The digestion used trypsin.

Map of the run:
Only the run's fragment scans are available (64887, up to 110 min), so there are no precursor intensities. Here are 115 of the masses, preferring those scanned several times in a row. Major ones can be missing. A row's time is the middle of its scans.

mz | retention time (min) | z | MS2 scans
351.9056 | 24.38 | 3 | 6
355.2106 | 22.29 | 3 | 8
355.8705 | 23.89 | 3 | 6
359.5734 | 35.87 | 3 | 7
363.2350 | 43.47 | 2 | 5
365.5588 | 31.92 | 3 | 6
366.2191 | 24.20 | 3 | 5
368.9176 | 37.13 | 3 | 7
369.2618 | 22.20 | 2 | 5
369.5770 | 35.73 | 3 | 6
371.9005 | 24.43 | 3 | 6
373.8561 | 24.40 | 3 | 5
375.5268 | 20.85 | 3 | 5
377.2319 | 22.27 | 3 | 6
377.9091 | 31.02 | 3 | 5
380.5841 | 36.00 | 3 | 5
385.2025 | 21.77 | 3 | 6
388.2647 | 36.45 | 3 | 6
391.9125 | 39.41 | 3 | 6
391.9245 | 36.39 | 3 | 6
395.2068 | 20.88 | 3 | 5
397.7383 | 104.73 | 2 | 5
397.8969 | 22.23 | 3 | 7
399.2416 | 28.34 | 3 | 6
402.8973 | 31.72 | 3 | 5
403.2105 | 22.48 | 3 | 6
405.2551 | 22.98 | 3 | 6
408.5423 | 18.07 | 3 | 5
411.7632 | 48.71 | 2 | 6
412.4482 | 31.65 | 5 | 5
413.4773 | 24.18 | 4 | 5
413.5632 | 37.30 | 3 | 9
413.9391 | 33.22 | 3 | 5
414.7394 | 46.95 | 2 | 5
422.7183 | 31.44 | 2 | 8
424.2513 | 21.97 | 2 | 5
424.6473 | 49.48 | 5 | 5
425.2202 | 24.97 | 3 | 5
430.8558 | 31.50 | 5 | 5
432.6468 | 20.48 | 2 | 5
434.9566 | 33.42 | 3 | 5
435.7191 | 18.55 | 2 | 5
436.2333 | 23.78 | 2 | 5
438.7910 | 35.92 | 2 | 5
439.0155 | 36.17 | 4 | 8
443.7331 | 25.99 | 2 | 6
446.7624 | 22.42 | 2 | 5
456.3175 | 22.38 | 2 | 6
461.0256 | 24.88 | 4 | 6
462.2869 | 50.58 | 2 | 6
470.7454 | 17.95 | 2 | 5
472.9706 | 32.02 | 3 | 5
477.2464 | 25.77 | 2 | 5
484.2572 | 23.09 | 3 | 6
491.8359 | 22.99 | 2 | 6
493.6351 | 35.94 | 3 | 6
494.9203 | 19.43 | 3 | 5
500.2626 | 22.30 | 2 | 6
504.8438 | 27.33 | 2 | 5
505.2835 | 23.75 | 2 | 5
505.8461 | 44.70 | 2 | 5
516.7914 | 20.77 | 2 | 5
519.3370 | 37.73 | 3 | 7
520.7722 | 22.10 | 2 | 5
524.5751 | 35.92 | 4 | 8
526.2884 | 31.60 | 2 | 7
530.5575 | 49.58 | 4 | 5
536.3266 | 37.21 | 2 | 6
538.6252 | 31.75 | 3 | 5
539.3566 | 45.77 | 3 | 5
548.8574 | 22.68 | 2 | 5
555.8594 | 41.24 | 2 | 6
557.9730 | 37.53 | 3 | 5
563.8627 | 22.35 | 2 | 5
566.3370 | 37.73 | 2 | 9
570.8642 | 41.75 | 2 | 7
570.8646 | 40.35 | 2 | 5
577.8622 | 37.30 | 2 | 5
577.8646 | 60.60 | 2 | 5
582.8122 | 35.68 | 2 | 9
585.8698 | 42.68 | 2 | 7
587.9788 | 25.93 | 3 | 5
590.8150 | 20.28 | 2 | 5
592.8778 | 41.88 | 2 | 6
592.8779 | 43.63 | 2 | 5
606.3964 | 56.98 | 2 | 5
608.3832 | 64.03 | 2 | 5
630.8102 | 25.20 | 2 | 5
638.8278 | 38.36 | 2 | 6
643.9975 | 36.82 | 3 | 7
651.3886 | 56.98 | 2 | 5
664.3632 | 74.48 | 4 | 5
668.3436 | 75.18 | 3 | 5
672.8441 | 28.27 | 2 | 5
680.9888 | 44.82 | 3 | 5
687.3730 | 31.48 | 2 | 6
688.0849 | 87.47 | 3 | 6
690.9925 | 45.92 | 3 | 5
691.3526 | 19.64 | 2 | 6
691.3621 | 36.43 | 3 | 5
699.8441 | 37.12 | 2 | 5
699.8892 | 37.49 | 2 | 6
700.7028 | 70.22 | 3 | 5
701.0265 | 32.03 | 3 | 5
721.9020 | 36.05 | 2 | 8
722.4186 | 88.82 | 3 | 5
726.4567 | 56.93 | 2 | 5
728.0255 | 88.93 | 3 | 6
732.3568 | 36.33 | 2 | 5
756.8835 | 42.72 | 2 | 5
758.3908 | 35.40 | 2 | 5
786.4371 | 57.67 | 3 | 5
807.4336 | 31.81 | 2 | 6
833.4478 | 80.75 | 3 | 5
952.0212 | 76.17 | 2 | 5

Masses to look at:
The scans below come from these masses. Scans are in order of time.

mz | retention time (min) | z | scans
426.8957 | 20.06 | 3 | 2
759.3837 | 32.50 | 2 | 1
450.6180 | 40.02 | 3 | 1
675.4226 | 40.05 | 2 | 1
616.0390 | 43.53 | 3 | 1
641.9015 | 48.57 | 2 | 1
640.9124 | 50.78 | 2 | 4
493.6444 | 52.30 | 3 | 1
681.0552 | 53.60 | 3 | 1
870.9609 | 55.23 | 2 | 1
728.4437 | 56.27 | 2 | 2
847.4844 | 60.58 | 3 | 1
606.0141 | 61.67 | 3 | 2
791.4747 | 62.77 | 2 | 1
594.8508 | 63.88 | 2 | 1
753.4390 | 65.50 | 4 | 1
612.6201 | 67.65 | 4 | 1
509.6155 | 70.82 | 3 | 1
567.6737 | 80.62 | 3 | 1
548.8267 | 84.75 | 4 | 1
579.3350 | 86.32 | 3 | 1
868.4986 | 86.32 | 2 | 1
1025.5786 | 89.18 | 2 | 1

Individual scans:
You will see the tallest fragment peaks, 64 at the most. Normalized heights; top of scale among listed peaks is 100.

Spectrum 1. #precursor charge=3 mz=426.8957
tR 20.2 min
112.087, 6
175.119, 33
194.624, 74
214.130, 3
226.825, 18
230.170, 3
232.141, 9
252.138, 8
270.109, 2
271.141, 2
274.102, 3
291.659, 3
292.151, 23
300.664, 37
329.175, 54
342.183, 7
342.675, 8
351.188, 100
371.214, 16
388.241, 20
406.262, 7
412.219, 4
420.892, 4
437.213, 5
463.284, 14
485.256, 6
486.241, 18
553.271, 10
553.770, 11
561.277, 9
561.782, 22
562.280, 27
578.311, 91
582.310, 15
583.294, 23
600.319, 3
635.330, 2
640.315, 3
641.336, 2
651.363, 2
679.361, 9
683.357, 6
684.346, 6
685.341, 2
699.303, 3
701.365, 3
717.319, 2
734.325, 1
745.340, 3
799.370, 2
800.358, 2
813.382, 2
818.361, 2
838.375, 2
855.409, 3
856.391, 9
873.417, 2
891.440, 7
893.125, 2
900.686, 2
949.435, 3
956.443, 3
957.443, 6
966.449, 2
Matched peaks:
351.19: y6++
578.31: b3
194.62: y3++
300.66: y5++
175.12: y1
583.29: y5-NH3
292.15: y5-NH3++
388.24: y3
486.24: y4-NH3
371.21: y3-NH3
582.31: y5-H2O
463.28: b2
679.36: b4
856.39: y8-NH3
252.14: y4++
342.68: y6-NH3++
406.26: b1
891.44: b6
342.18: y6-H2O++
112.09: imm R-NH3
684.35: y6-NH3
683.36: y6-H2O
485.26: y4-H2O
437.21: y8++
420.89: prec-H2O+++
600.32: y5
855.41: y8-H2O
701.37: y6
291.66: y5-H2O++
214.13: int(GR)
274.10: int(GN(deam)T)
651.36: a4
799.37: y7-NH3
270.11: int(PDG)
873.42: y8
Interpretation: (tmtpro)-TGN(deam)TPDGRR
Probability correct: 99%

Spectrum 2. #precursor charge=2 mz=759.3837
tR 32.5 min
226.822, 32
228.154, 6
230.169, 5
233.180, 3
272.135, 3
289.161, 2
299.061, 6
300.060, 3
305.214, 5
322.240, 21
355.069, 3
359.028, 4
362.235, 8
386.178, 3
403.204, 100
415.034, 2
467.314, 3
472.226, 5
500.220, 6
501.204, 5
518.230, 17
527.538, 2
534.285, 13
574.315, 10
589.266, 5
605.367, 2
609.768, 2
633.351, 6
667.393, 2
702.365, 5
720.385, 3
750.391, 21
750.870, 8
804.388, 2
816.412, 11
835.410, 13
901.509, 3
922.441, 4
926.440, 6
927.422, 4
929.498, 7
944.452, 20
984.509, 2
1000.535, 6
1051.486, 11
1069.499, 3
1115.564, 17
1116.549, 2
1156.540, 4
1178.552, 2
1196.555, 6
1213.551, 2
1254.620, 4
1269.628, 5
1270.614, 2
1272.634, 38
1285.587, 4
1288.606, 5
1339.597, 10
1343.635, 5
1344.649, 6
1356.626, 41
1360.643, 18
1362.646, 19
Matched peaks:
403.20: y4
944.45: y9
1115.56: b8
518.23: y5
816.41: b5
574.32: b3
750.87: prec-NH3++
362.24: b1
929.50: b6
1344.65: b11 iso1
1000.54: b7
702.37: b4
305.21: tag ion
589.27: y6
1343.64: b11
501.20: y5-NH3
927.42: y9-NH3
1156.54: y11
901.51: a6
272.14: y2-NH3
386.18: y4-NH3
289.16: y2
Interpretation: (tmtpro)-GPDQNLAN(deam)GGNR
Probability correct: 99%

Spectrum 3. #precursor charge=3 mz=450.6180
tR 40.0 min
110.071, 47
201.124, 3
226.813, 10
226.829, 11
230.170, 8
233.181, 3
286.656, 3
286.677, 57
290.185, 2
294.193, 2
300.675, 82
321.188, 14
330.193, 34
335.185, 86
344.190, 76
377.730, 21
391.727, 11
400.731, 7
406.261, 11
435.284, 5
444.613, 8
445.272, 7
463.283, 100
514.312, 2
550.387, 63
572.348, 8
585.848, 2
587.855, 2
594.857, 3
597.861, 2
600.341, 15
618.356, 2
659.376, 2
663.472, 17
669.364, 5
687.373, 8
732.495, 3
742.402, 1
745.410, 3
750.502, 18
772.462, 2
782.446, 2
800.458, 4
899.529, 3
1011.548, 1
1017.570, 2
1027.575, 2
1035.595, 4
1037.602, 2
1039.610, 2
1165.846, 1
Matched peaks:
463.28: b2
335.19: b4-H2O++
300.68: b3++
344.19: b4++
550.39: y2
110.07: imm H
750.50: y4
663.47: y3
600.34: b3
406.26: b1
391.73: b5-H2O++
444.61: prec-H2O+++
687.37: b4
572.35: a3
400.73: b5++
445.27: b2-H2O
669.36: b4-H2O
435.28: a2
800.46: b5
899.53: b6
732.50: y4-H2O
201.12: int(SL)
782.45: b5-H2O
772.46: a5
659.38: a4
Interpretation: (tmtpro)-TGHSLVK(tmtpro)
Probability correct: 99%

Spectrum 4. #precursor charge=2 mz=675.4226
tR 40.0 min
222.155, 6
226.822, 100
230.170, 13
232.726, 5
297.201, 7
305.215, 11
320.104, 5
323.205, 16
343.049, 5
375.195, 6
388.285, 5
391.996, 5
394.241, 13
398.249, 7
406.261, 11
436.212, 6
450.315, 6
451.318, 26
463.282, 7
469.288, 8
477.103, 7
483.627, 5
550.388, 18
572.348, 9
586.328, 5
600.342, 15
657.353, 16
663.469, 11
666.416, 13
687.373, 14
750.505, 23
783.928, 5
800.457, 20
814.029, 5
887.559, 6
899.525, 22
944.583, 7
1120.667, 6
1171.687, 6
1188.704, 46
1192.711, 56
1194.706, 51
Same neutral mass as scan 3, at another charge and at about the same time. The peaks in common include scan 3's b2, b3, b4, b5, b6, y2, y3 and y4.
Matched peaks:
451.32: y1
750.51: y4
899.53: b6
800.46: b5
550.39: y2
600.34: b3
687.37: b4
666.42: prec-H2O++
406.26: b1
305.22: tag ion
663.47: y3
572.35: a3
463.28: b2
944.58: y6
887.56: y5
Interpretation: (tmtpro)-TGHSLVK(tmtpro)
Probability correct: 99%

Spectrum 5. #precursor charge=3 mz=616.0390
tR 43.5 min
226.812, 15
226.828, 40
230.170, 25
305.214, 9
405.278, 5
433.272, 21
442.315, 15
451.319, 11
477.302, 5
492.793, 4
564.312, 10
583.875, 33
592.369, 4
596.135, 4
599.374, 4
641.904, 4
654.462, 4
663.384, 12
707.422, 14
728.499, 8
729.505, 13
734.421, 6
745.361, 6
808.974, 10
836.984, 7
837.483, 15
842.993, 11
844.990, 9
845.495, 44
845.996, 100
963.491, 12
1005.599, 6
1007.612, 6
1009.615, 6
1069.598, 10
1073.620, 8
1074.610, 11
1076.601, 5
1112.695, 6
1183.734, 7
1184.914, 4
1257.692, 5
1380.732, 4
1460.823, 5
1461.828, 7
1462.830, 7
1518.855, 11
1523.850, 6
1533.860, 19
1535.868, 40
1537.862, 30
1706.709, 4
Matched peaks:
433.27: b1
442.32: y2++
707.42: y7++
963.49: b6
663.38: b3
451.32: y1
564.31: b2
305.21: tag ion
1183.73: y5
734.42: b4
1112.70: y4
405.28: a1
592.37: y5++
641.90: y6++
Interpretation: (tmtpro)-QMVANDK(tmtpro)K(tmtpro)
Probability correct: 99%

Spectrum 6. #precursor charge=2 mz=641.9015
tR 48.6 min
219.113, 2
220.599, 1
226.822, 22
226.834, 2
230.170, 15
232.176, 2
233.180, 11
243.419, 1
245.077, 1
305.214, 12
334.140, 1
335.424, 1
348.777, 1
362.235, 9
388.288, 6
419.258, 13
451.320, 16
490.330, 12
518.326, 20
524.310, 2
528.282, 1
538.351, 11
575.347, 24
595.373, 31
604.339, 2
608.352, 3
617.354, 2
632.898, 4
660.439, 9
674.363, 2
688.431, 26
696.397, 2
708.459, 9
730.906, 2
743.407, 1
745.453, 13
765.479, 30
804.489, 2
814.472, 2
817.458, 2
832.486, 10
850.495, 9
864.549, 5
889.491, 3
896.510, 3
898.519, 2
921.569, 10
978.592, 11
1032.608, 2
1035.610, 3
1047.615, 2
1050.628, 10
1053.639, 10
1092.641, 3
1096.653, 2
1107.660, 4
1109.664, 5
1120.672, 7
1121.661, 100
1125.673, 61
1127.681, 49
Matched peaks:
595.37: y3
765.48: y5
688.43: b5
575.35: b4
518.33: b3
451.32: y1
419.26: b2
745.45: b6
305.21: tag ion
490.33: a3
538.35: y2
832.49: b7
921.57: y7
708.46: y4
362.24: b1
660.44: a5
864.55: y6
632.90: prec-H2O++
804.49: a7
814.47: b7-H2O
Interpretation: (tmtpro)-GGVGLGSK(tmtpro)
Probability correct: 99%

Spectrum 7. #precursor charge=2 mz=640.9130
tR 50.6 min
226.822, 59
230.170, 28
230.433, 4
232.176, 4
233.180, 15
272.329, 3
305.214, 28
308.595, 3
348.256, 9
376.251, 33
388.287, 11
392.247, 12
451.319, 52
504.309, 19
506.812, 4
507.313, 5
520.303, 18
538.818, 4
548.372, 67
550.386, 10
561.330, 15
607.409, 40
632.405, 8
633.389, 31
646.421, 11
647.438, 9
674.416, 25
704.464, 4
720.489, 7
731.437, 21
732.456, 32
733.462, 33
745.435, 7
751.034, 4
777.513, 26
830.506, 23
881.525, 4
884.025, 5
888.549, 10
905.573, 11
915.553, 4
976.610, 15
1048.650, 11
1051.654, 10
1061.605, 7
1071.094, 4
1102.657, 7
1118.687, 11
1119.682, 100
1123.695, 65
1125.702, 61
Matched peaks:
451.32: y1
607.41: y3
376.25: b1
305.21: tag ion
777.51: y5
674.42: b4
830.51: b6
731.44: b5
504.31: b2
561.33: b3
905.57: y6
646.42: a4
550.39: y2
888.55: y6-NH3
348.26: a1
720.49: y4
Interpretation: (tmtpro)-AQGLGVK(tmtpro)
Probability correct: 99%

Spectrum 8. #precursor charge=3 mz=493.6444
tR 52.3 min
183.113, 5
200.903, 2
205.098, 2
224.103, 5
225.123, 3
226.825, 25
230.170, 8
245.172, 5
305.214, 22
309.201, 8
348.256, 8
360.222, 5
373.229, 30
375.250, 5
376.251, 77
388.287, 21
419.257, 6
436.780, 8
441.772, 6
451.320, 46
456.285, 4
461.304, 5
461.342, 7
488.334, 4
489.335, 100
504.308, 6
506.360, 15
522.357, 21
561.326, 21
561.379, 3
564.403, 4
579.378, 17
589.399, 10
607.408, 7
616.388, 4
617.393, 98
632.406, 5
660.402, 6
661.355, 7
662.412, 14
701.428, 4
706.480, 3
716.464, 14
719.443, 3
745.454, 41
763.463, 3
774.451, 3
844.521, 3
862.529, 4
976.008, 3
Matched peaks:
489.34: b2
617.39: b3
376.25: b1
451.32: y1
745.45: y5-H2O
373.23: y5-H2O++
305.21: tag ion
522.36: y2
579.38: y3
716.46: b4
662.41: y4
589.40: a3
348.26: a1
461.34: a2
862.53: y6
763.46: y5
844.52: y6-H2O
Interpretation: (tmtpro)-AIQVTT(-h2o)GAK(tmtpro)
Probability correct: 80%
Close rivals: (tmtpro)-AIQVT(-h2o)TGAK(tmtpro) (prob. 5%)

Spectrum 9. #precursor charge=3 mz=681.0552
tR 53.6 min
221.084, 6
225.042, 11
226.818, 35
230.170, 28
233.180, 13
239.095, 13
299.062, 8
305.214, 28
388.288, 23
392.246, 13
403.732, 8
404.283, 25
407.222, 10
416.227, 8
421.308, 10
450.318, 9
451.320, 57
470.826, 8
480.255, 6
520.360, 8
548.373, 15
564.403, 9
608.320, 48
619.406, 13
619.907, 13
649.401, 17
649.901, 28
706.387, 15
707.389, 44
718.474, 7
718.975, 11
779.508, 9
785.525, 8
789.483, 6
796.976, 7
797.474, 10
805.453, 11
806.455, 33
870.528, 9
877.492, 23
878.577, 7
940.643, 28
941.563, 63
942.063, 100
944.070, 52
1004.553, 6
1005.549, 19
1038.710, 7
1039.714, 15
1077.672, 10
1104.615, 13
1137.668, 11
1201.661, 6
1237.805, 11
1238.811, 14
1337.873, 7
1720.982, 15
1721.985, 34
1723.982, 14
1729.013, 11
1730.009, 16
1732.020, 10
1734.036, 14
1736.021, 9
Matched peaks:
451.32: y1
305.21: tag ion
1730.01: y12-NH3 iso1
1729.01: y12-NH3
407.22: b8-H2O++
564.40: y2
416.23: b8++
480.26: b5
789.48: y4-NH3
Interpretation: TGHALLHTLYQQNLK(tmtpro)
Probability correct: 70%

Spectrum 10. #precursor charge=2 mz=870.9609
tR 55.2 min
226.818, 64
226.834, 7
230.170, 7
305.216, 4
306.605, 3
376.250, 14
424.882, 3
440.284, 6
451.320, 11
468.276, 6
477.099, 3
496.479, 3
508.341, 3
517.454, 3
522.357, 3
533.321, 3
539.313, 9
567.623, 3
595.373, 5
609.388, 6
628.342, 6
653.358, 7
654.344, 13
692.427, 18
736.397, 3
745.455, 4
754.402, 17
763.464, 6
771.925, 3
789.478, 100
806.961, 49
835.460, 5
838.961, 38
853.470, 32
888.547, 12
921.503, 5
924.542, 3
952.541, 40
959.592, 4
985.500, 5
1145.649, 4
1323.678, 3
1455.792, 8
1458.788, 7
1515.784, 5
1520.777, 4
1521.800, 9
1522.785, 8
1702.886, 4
Matched peaks:
838.96: prec-CH4SO++
654.34: b3
451.32: y1
539.31: b2
609.39: y3
468.28: b1
440.28: a1
763.46: y5-CH4SO
985.50: b6
921.50: b6-CH4SO
305.22: tag ion
522.36: y2
Interpretation: (tmtpro)-YADM(ox)LAM(ox)SAK(tmtpro)
Probability correct: 90%
Another precursor seems to contribute: (tmtpro)-AYNTVVPPSGK(tmtpro) (2+, m/z 871.01): y2 508.34, y3 595.37, b3 653.36, y4 692.43, b4 754.40, y5 789.48, b5 853.47, y6 888.55, b6 952.54

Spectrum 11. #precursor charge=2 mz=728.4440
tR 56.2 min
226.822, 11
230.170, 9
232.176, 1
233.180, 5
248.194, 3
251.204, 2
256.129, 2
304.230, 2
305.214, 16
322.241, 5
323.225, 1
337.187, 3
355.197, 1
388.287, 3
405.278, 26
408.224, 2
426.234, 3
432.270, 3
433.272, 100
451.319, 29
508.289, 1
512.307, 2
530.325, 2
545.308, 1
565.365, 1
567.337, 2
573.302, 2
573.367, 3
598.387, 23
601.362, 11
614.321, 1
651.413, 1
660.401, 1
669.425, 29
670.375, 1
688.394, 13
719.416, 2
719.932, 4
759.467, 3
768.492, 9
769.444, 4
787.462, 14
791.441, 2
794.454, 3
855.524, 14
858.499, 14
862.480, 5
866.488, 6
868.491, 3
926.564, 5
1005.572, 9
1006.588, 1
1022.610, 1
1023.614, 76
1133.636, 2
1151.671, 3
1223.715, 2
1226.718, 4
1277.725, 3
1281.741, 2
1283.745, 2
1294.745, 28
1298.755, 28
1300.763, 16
Matched peaks:
433.27: b1
1023.61: y7
451.32: y1
669.43: y3
405.28: a1
598.39: y2
305.21: tag ion
855.52: y5
858.50: b6
787.46: b5
688.39: b4
601.36: b3
768.49: y4
1005.57: b7
926.56: y6
719.93: prec-NH3++
769.44: b5-H2O
426.23: int(PASVA)
759.47: a5
573.37: a3
256.13: int(PAS)
512.31: y7++
530.33: b2
573.30: int(PASVAF)
355.20: int(PASV)
660.40: a4
1006.59: y7-NH3
651.41: y3-H2O
Interpretation: (tmtpro)-QPASVAFK(tmtpro)
Probability correct: 99%

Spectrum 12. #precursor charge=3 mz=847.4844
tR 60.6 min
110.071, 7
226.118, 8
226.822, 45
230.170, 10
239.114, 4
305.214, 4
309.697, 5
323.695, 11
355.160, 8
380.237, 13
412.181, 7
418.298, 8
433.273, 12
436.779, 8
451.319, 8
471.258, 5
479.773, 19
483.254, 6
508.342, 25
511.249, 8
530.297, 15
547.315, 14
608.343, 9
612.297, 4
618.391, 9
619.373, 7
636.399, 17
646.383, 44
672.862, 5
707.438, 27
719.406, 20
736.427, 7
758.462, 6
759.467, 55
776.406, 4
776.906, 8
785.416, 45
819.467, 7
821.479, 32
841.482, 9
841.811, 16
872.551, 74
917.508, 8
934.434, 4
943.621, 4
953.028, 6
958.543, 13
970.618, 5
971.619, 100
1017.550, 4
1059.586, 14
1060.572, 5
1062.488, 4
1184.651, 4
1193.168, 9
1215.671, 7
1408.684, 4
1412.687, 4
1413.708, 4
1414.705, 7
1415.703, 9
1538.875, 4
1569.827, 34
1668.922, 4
Matched peaks:
971.62: b6
872.55: b5
759.47: b4
785.42: y12++
646.38: b3
1569.83: y12
821.48: y5
707.44: y4
508.34: y2
479.77: y6++
636.40: y3
841.81: prec-NH3+++
530.30: y7++
1059.59: y7
547.32: b2
958.54: y6
433.27: b1
608.34: y9++
618.39: a3
841.48: prec-H2O+++
917.51: b14++
451.32: y1
355.16: int(PQE)
776.91: y12-NH3++
226.12: int(PQ)
511.25: int(PQEGV)
412.18: int(PQEG)
110.07: imm H
1215.67: y9
619.37: y3-NH3
953.03: b15++
672.86: y10++
471.26: y6-NH3++
943.62: a6
305.21: tag ion
612.30: int(PQEGVT)
776.41: y12-H2O++
239.11: int(TH)
Interpretation: (tmtpro)-QNVLLVPQEGVTHNAQGK(tmtpro)
Probability correct: 99%

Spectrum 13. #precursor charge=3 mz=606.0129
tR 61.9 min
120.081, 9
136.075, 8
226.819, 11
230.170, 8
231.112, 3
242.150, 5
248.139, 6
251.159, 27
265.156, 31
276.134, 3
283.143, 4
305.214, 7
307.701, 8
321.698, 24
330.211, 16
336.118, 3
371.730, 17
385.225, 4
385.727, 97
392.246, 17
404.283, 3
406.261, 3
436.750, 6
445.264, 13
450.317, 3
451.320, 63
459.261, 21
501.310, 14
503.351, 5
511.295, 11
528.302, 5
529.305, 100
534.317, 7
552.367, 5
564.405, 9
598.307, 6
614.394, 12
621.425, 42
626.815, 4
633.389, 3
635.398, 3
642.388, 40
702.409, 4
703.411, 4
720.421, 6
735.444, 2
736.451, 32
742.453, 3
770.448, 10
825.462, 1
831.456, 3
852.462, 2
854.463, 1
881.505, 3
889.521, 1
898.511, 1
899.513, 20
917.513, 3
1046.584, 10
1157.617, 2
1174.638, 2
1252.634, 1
Matched peaks:
529.31: b2
385.73: b4++
451.32: y1
621.43: y3
642.39: b3
736.45: y4
265.16: b2++
321.70: b3++
459.26: b5++
899.51: y5
392.25: b1
501.31: a2
614.39: a3
511.30: b2-H2O
1046.58: y6
770.45: b4
564.41: y2
120.08: imm F
136.08: imm Y
305.21: tag ion
598.31: b7++
248.14: int(QF-CO)
242.15: int(IQ)
626.82: b8++
336.12: int(YDG)
276.13: int(QF)
742.45: a4
881.51: y5-H2O
917.51: b5
1174.64: y7
1157.62: y7-NH3
1252.63: b8
889.52: a5
Interpretation: (tmtpro)-SHIQFYDGIK(tmtpro)
Probability correct: 99%

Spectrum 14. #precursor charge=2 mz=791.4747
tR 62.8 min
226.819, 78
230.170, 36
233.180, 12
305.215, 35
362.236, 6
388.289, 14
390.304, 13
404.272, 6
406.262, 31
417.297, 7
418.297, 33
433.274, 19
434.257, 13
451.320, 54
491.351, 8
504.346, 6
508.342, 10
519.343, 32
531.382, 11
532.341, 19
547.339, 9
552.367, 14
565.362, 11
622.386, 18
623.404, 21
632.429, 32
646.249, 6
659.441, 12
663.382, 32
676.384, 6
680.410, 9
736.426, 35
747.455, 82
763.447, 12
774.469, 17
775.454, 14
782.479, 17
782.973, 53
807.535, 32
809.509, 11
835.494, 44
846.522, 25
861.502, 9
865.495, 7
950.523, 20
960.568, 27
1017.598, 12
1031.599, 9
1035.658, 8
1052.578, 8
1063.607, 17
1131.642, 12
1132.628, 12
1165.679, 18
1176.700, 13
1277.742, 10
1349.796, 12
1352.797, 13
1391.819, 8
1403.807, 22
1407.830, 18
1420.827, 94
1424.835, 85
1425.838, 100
Matched peaks:
747.46: b4
451.32: y1
782.97: prec-NH3++
835.49: y5
736.43: y4
305.22: tag ion
519.34: b2
632.43: b3
406.26: b1
960.57: b6
846.52: b5
950.52: y6
622.39: y3
1063.61: y7
782.48: prec-H2O++
1176.70: y8
1017.60: b7
1131.64: b8
565.36: y2
491.35: a2
Interpretation: (tmtpro)-TLLDVNGNK(tmtpro)
Probability correct: 99%

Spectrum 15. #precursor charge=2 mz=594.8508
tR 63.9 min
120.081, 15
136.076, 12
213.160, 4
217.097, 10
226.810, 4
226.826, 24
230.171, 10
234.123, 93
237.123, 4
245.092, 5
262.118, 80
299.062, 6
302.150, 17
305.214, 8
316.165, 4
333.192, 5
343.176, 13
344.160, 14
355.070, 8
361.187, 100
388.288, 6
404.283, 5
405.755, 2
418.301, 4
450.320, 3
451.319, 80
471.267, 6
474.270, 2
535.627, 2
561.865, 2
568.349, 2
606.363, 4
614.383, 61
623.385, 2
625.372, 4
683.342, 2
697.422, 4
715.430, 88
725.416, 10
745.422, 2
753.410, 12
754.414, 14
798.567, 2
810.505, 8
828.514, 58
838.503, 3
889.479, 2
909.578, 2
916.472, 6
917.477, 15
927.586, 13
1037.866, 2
Matched peaks:
361.19: b3
234.12: a2
715.43: y3
262.12: b2
451.32: y1
614.38: y2
828.51: y4
120.08: imm F
344.16: b3-NH3
927.59: y5
343.18: b3-H2O
136.08: imm Y
305.21: tag ion
810.51: y4-H2O
333.19: a3
245.09: b2-NH3
213.16: int(VL)
697.42: y3-H2O
405.76: y4-H2O++
909.58: y5-H2O
474.27: b4
Interpretation: NFVLTYK(tmtpro)
Probability correct: 99%

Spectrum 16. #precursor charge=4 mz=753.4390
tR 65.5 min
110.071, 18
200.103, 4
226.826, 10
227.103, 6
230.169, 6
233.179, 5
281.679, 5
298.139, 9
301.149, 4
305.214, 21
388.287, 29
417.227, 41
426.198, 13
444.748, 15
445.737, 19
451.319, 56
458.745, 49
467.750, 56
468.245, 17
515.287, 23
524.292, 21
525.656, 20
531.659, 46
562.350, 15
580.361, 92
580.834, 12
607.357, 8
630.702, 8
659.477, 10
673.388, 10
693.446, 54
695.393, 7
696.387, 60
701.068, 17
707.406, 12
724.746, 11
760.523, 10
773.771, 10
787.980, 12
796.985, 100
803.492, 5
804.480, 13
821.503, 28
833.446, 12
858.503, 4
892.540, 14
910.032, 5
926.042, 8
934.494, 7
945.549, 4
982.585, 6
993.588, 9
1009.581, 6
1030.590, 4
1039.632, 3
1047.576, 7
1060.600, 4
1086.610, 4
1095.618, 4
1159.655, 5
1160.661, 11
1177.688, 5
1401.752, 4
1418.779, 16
Matched peaks:
796.99: b8++
580.36: y2
696.39: b3
467.75: b5++
451.32: y1
693.45: y3
458.75: b5-H2O++
531.66: b8+++
417.23: b4++
821.50: y4
515.29: b6-H2O++
305.21: tag ion
524.29: b6++
110.07: imm H
1418.78: y10
562.35: y2-H2O
892.54: y5
426.20: int(PEAQ)
804.48: y4-NH3
580.83: b7++
833.45: b4
787.98: b8-H2O++
1160.66: b7
659.48: int(LLK(tmtpro))
760.52: int(TLLK(tmtpro))
673.39: b12+++
993.59: y6
298.14: int(PEA)
926.04: y11++
630.70: b11+++
1047.58: b6
934.49: b5
1009.58: b12++
982.59: y12++
227.10: int(PE)
281.68: y2-H2O++
1159.66: b15++
803.49: y4-H2O
910.03: b10++
301.15: int(AQT)
1095.62: b14++
1401.75: y10-NH3
200.10: int(AQ)
1086.61: b14-H2O++
945.55: b11++
Interpretation: (tmtpro)-YIDHTLLK(tmtpro)PEAQTAQIEK(tmtpro)
Probability correct: 99%

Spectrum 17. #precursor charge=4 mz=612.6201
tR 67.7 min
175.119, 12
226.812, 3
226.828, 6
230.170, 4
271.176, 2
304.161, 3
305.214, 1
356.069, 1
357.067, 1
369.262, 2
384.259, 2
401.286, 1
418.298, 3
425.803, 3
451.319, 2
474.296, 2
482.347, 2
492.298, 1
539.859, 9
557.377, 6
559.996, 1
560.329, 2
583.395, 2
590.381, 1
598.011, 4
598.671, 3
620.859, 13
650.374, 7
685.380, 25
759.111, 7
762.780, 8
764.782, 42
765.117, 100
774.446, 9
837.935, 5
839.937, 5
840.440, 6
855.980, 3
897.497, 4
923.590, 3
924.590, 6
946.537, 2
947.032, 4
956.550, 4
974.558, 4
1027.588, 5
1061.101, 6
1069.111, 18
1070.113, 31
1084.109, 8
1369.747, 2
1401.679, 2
Matched peaks:
685.38: y13++
620.86: y12++
175.12: y1
539.86: b4++
557.38: y5
1027.59: y10
956.55: y9
598.01: b11+++
974.56: b13++
425.80: b2++
855.98: y16++
271.18: y2-NH3
482.35: b3++
474.30: b7+++
369.26: b1++
384.26: y3-NH3
1369.75: y13
560.33: b10+++ iso1
401.29: y3
560.00: b10+++
305.21: tag ion
Interpretation: (tmtpro)-K(tmtpro)LLDEGRAGENVGVLLR
Probability correct: 99%

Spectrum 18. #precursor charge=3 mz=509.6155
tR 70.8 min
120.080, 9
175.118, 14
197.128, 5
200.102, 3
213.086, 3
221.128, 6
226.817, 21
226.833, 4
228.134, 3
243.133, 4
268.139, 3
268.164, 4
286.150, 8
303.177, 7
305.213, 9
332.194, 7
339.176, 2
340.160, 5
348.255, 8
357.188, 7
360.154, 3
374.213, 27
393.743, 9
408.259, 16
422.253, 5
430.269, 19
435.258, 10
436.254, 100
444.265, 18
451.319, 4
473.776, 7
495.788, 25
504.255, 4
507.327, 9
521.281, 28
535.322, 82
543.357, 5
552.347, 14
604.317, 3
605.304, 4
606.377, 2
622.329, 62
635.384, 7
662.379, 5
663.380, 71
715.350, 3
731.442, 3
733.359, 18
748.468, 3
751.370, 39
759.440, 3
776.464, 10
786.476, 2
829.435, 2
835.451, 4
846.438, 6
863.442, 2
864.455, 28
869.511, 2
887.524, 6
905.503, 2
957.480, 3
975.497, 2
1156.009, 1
Matched peaks:
436.25: b1
535.32: b2
663.38: b3
622.33: y5
751.37: y6
521.28: y4
864.46: y7
374.21: y3
733.36: y6-H2O
408.26: a1
175.12: y1
776.46: b4
507.33: a2
120.08: imm F
305.21: tag ion
286.15: y2-NH3
635.38: a3
357.19: y3-NH3
303.18: y2
846.44: y7-H2O
605.30: y5-NH3
504.26: y4-NH3
243.13: int(LE)
748.47: a4
604.32: y5-H2O
228.13: int(VQ)
200.10: int(AQ)
759.44: b4-NH3
905.50: b5
Interpretation: (tmtpro)-MVQLETFAQR
Probability correct: 99%

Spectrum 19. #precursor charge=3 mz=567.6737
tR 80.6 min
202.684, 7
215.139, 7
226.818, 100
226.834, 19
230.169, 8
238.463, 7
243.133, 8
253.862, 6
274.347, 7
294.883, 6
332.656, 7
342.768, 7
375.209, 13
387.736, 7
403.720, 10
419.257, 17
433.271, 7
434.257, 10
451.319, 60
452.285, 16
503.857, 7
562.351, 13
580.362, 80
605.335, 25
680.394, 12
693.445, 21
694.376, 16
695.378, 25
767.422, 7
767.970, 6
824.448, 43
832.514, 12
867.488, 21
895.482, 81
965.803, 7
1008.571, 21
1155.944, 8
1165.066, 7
Matched peaks:
895.48: b6
580.36: y2
451.32: y1
824.45: b5
1008.57: b7
867.49: a6
693.45: y3
452.29: b1
562.35: y2-H2O
680.39: b3
243.13: int(IE)
215.14: int(IE-CO)
767.42: b4
Interpretation: (tmtpro)-FLDSGALIEK(tmtpro)
Probability correct: 99%

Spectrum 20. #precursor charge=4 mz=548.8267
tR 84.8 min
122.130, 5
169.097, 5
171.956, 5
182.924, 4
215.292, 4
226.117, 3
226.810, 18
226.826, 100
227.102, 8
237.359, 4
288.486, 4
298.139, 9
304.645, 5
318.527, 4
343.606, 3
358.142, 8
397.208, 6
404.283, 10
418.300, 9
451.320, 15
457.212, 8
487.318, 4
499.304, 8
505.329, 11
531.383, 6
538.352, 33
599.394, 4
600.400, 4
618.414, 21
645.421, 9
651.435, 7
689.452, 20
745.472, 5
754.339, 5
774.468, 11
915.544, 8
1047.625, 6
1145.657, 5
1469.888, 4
Matched peaks:
538.35: y2
618.41: b3
689.45: b4
451.32: y1
505.33: b2
404.28: b1
298.14: int(APE)
915.54: b6
358.14: int(PEM)
457.21: int(PEMV)
651.44: y3
397.21: int(VPAE)
1145.66: b8
487.32: b2-H2O
600.40: b3-H2O
Interpretation: (tmtpro)-VTLAPEMVPAEVISK(tmtpro)
Probability correct: 99%

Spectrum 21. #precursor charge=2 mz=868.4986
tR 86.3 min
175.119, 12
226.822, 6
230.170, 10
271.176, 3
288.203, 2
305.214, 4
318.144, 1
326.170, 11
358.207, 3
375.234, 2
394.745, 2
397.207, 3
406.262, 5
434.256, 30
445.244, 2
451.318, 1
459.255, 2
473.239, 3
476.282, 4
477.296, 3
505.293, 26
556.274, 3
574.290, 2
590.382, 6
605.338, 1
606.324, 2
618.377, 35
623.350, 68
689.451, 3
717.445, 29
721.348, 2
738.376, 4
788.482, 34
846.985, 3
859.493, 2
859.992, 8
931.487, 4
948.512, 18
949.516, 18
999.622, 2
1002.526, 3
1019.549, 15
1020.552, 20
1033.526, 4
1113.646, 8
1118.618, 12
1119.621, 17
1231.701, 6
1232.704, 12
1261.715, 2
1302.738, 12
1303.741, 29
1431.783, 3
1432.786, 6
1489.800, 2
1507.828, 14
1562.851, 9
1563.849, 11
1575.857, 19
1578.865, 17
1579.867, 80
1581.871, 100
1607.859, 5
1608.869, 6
Matched peaks:
623.35: y5
618.38: b3
788.48: b5
434.26: b1
717.45: b4
505.29: b2
949.52: y8 iso1
948.51: y8
1019.55: y9
1302.74: y12
1118.62: y10
175.12: y1
326.17: int(PLD)
1113.65: b8
859.99: prec-NH3++
590.38: a3
1231.70: y11
406.26: a1
305.21: tag ion
738.38: y6
931.49: y8-NH3
476.28: y4
358.21: y3-NH3
477.30: a2
689.45: a4
397.21: int(APLD)
1002.53: y9-NH3
271.18: y2-NH3
473.24: int(PLDF)
721.35: y6-NH3
606.32: y5-NH3
459.26: y4-NH3
375.23: y3
574.29: int(PLDFT)
859.49: prec-H2O++
288.20: y2
605.34: y5-H2O
Interpretation: (tmtpro)-EALVAPLDFTSLR
Probability correct: 99%

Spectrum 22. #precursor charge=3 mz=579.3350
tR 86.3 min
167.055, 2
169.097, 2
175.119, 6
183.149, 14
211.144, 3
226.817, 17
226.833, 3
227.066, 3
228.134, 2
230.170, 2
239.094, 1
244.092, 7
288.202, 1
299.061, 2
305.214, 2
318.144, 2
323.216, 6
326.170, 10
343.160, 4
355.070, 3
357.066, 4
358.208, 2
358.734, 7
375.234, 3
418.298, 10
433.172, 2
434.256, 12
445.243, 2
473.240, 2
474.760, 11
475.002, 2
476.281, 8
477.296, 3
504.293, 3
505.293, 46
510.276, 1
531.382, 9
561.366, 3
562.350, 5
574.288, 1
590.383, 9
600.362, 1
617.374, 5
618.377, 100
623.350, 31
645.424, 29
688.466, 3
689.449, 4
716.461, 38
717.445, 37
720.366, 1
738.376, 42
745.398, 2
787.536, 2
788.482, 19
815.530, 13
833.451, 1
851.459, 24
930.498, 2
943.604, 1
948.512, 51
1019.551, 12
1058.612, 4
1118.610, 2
Same neutral mass as scan 21, at another charge and at about the same time. The peaks in common include scan 21's y2, y3, y4, y5, y6, y8, y9 and y10.
Matched peaks:
618.38: b3
948.51: y8
505.29: b2
738.38: y6
717.45: b4
623.35: y5
851.46: y7
788.48: b5
183.15: int(PL-CO)
434.26: b1
1019.55: y9
474.76: y8++
326.17: int(PLD)
590.38: a3
476.28: y4
175.12: y1
689.45: a4
211.14: int(PL)
375.23: y3
477.30: a2
358.21: y3-NH3
169.10: int(AP)
305.21: tag ion
930.50: y8-H2O
473.24: int(PLDF)
1118.61: y10
720.37: y6-H2O
288.20: y2
574.29: int(PLDFT)
600.36: b3-H2O
510.28: y9++
833.45: y7-H2O
Interpretation: (tmtpro)-EALVAPLDFTSLR
Probability correct: 99%

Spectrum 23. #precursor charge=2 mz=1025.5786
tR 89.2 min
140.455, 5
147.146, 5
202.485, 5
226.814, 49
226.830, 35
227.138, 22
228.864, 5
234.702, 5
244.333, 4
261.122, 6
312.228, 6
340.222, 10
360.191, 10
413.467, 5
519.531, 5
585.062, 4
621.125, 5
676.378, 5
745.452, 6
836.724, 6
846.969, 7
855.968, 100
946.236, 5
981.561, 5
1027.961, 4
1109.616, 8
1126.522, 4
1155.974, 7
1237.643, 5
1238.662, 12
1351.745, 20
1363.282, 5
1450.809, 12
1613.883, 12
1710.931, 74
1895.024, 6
Matched peaks:
855.97: y12++
1710.93: y12
227.14: b2
1351.75: y9
1450.81: y10
1238.66: y8
1613.88: y11
340.22: b3
360.19: int(PYV)
1109.62: y7
846.97: y12-H2O++
312.23: a3
261.12: int(PY)
676.38: y9++
981.56: y6
Interpretation: (ac)-ALIPYVIEQTSK(tmtpro)GER
Probability correct: 99%

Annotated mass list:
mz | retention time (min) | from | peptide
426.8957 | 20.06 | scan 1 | (tmtpro)-TGN(deam)TPDGRR
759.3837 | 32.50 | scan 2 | (tmtpro)-GPDQNLAN(deam)GGNR
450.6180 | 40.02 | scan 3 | (tmtpro)-TGHSLVK(tmtpro)
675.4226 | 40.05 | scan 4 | (tmtpro)-TGHSLVK(tmtpro)
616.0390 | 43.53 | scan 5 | (tmtpro)-QMVANDK(tmtpro)K(tmtpro)
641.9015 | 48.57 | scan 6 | (tmtpro)-GGVGLGSK(tmtpro)
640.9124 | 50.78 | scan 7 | (tmtpro)-AQGLGVK(tmtpro)
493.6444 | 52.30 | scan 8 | (tmtpro)-AIQVTT(-h2o)GAK(tmtpro) (site uncertain)
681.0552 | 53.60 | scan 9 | TGHALLHTLYQQNLK(tmtpro) (uncertain)
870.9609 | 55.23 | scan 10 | (tmtpro)-YADM(ox)LAM(ox)SAK(tmtpro)
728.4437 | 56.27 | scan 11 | (tmtpro)-QPASVAFK(tmtpro)
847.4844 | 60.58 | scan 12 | (tmtpro)-QNVLLVPQEGVTHNAQGK(tmtpro)
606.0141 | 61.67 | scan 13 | (tmtpro)-SHIQFYDGIK(tmtpro)
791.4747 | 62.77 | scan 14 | (tmtpro)-TLLDVNGNK(tmtpro)
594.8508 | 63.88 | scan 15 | NFVLTYK(tmtpro)
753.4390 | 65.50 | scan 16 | (tmtpro)-YIDHTLLK(tmtpro)PEAQTAQIEK(tmtpro)
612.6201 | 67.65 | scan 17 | (tmtpro)-K(tmtpro)LLDEGRAGENVGVLLR
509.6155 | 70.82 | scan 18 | (tmtpro)-MVQLETFAQR
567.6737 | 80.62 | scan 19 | (tmtpro)-FLDSGALIEK(tmtpro)
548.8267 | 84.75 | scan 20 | (tmtpro)-VTLAPEMVPAEVISK(tmtpro)
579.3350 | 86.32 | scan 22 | (tmtpro)-EALVAPLDFTSLR
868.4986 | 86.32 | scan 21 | (tmtpro)-EALVAPLDFTSLR
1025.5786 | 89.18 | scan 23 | (ac)-ALIPYVIEQTSK(tmtpro)GER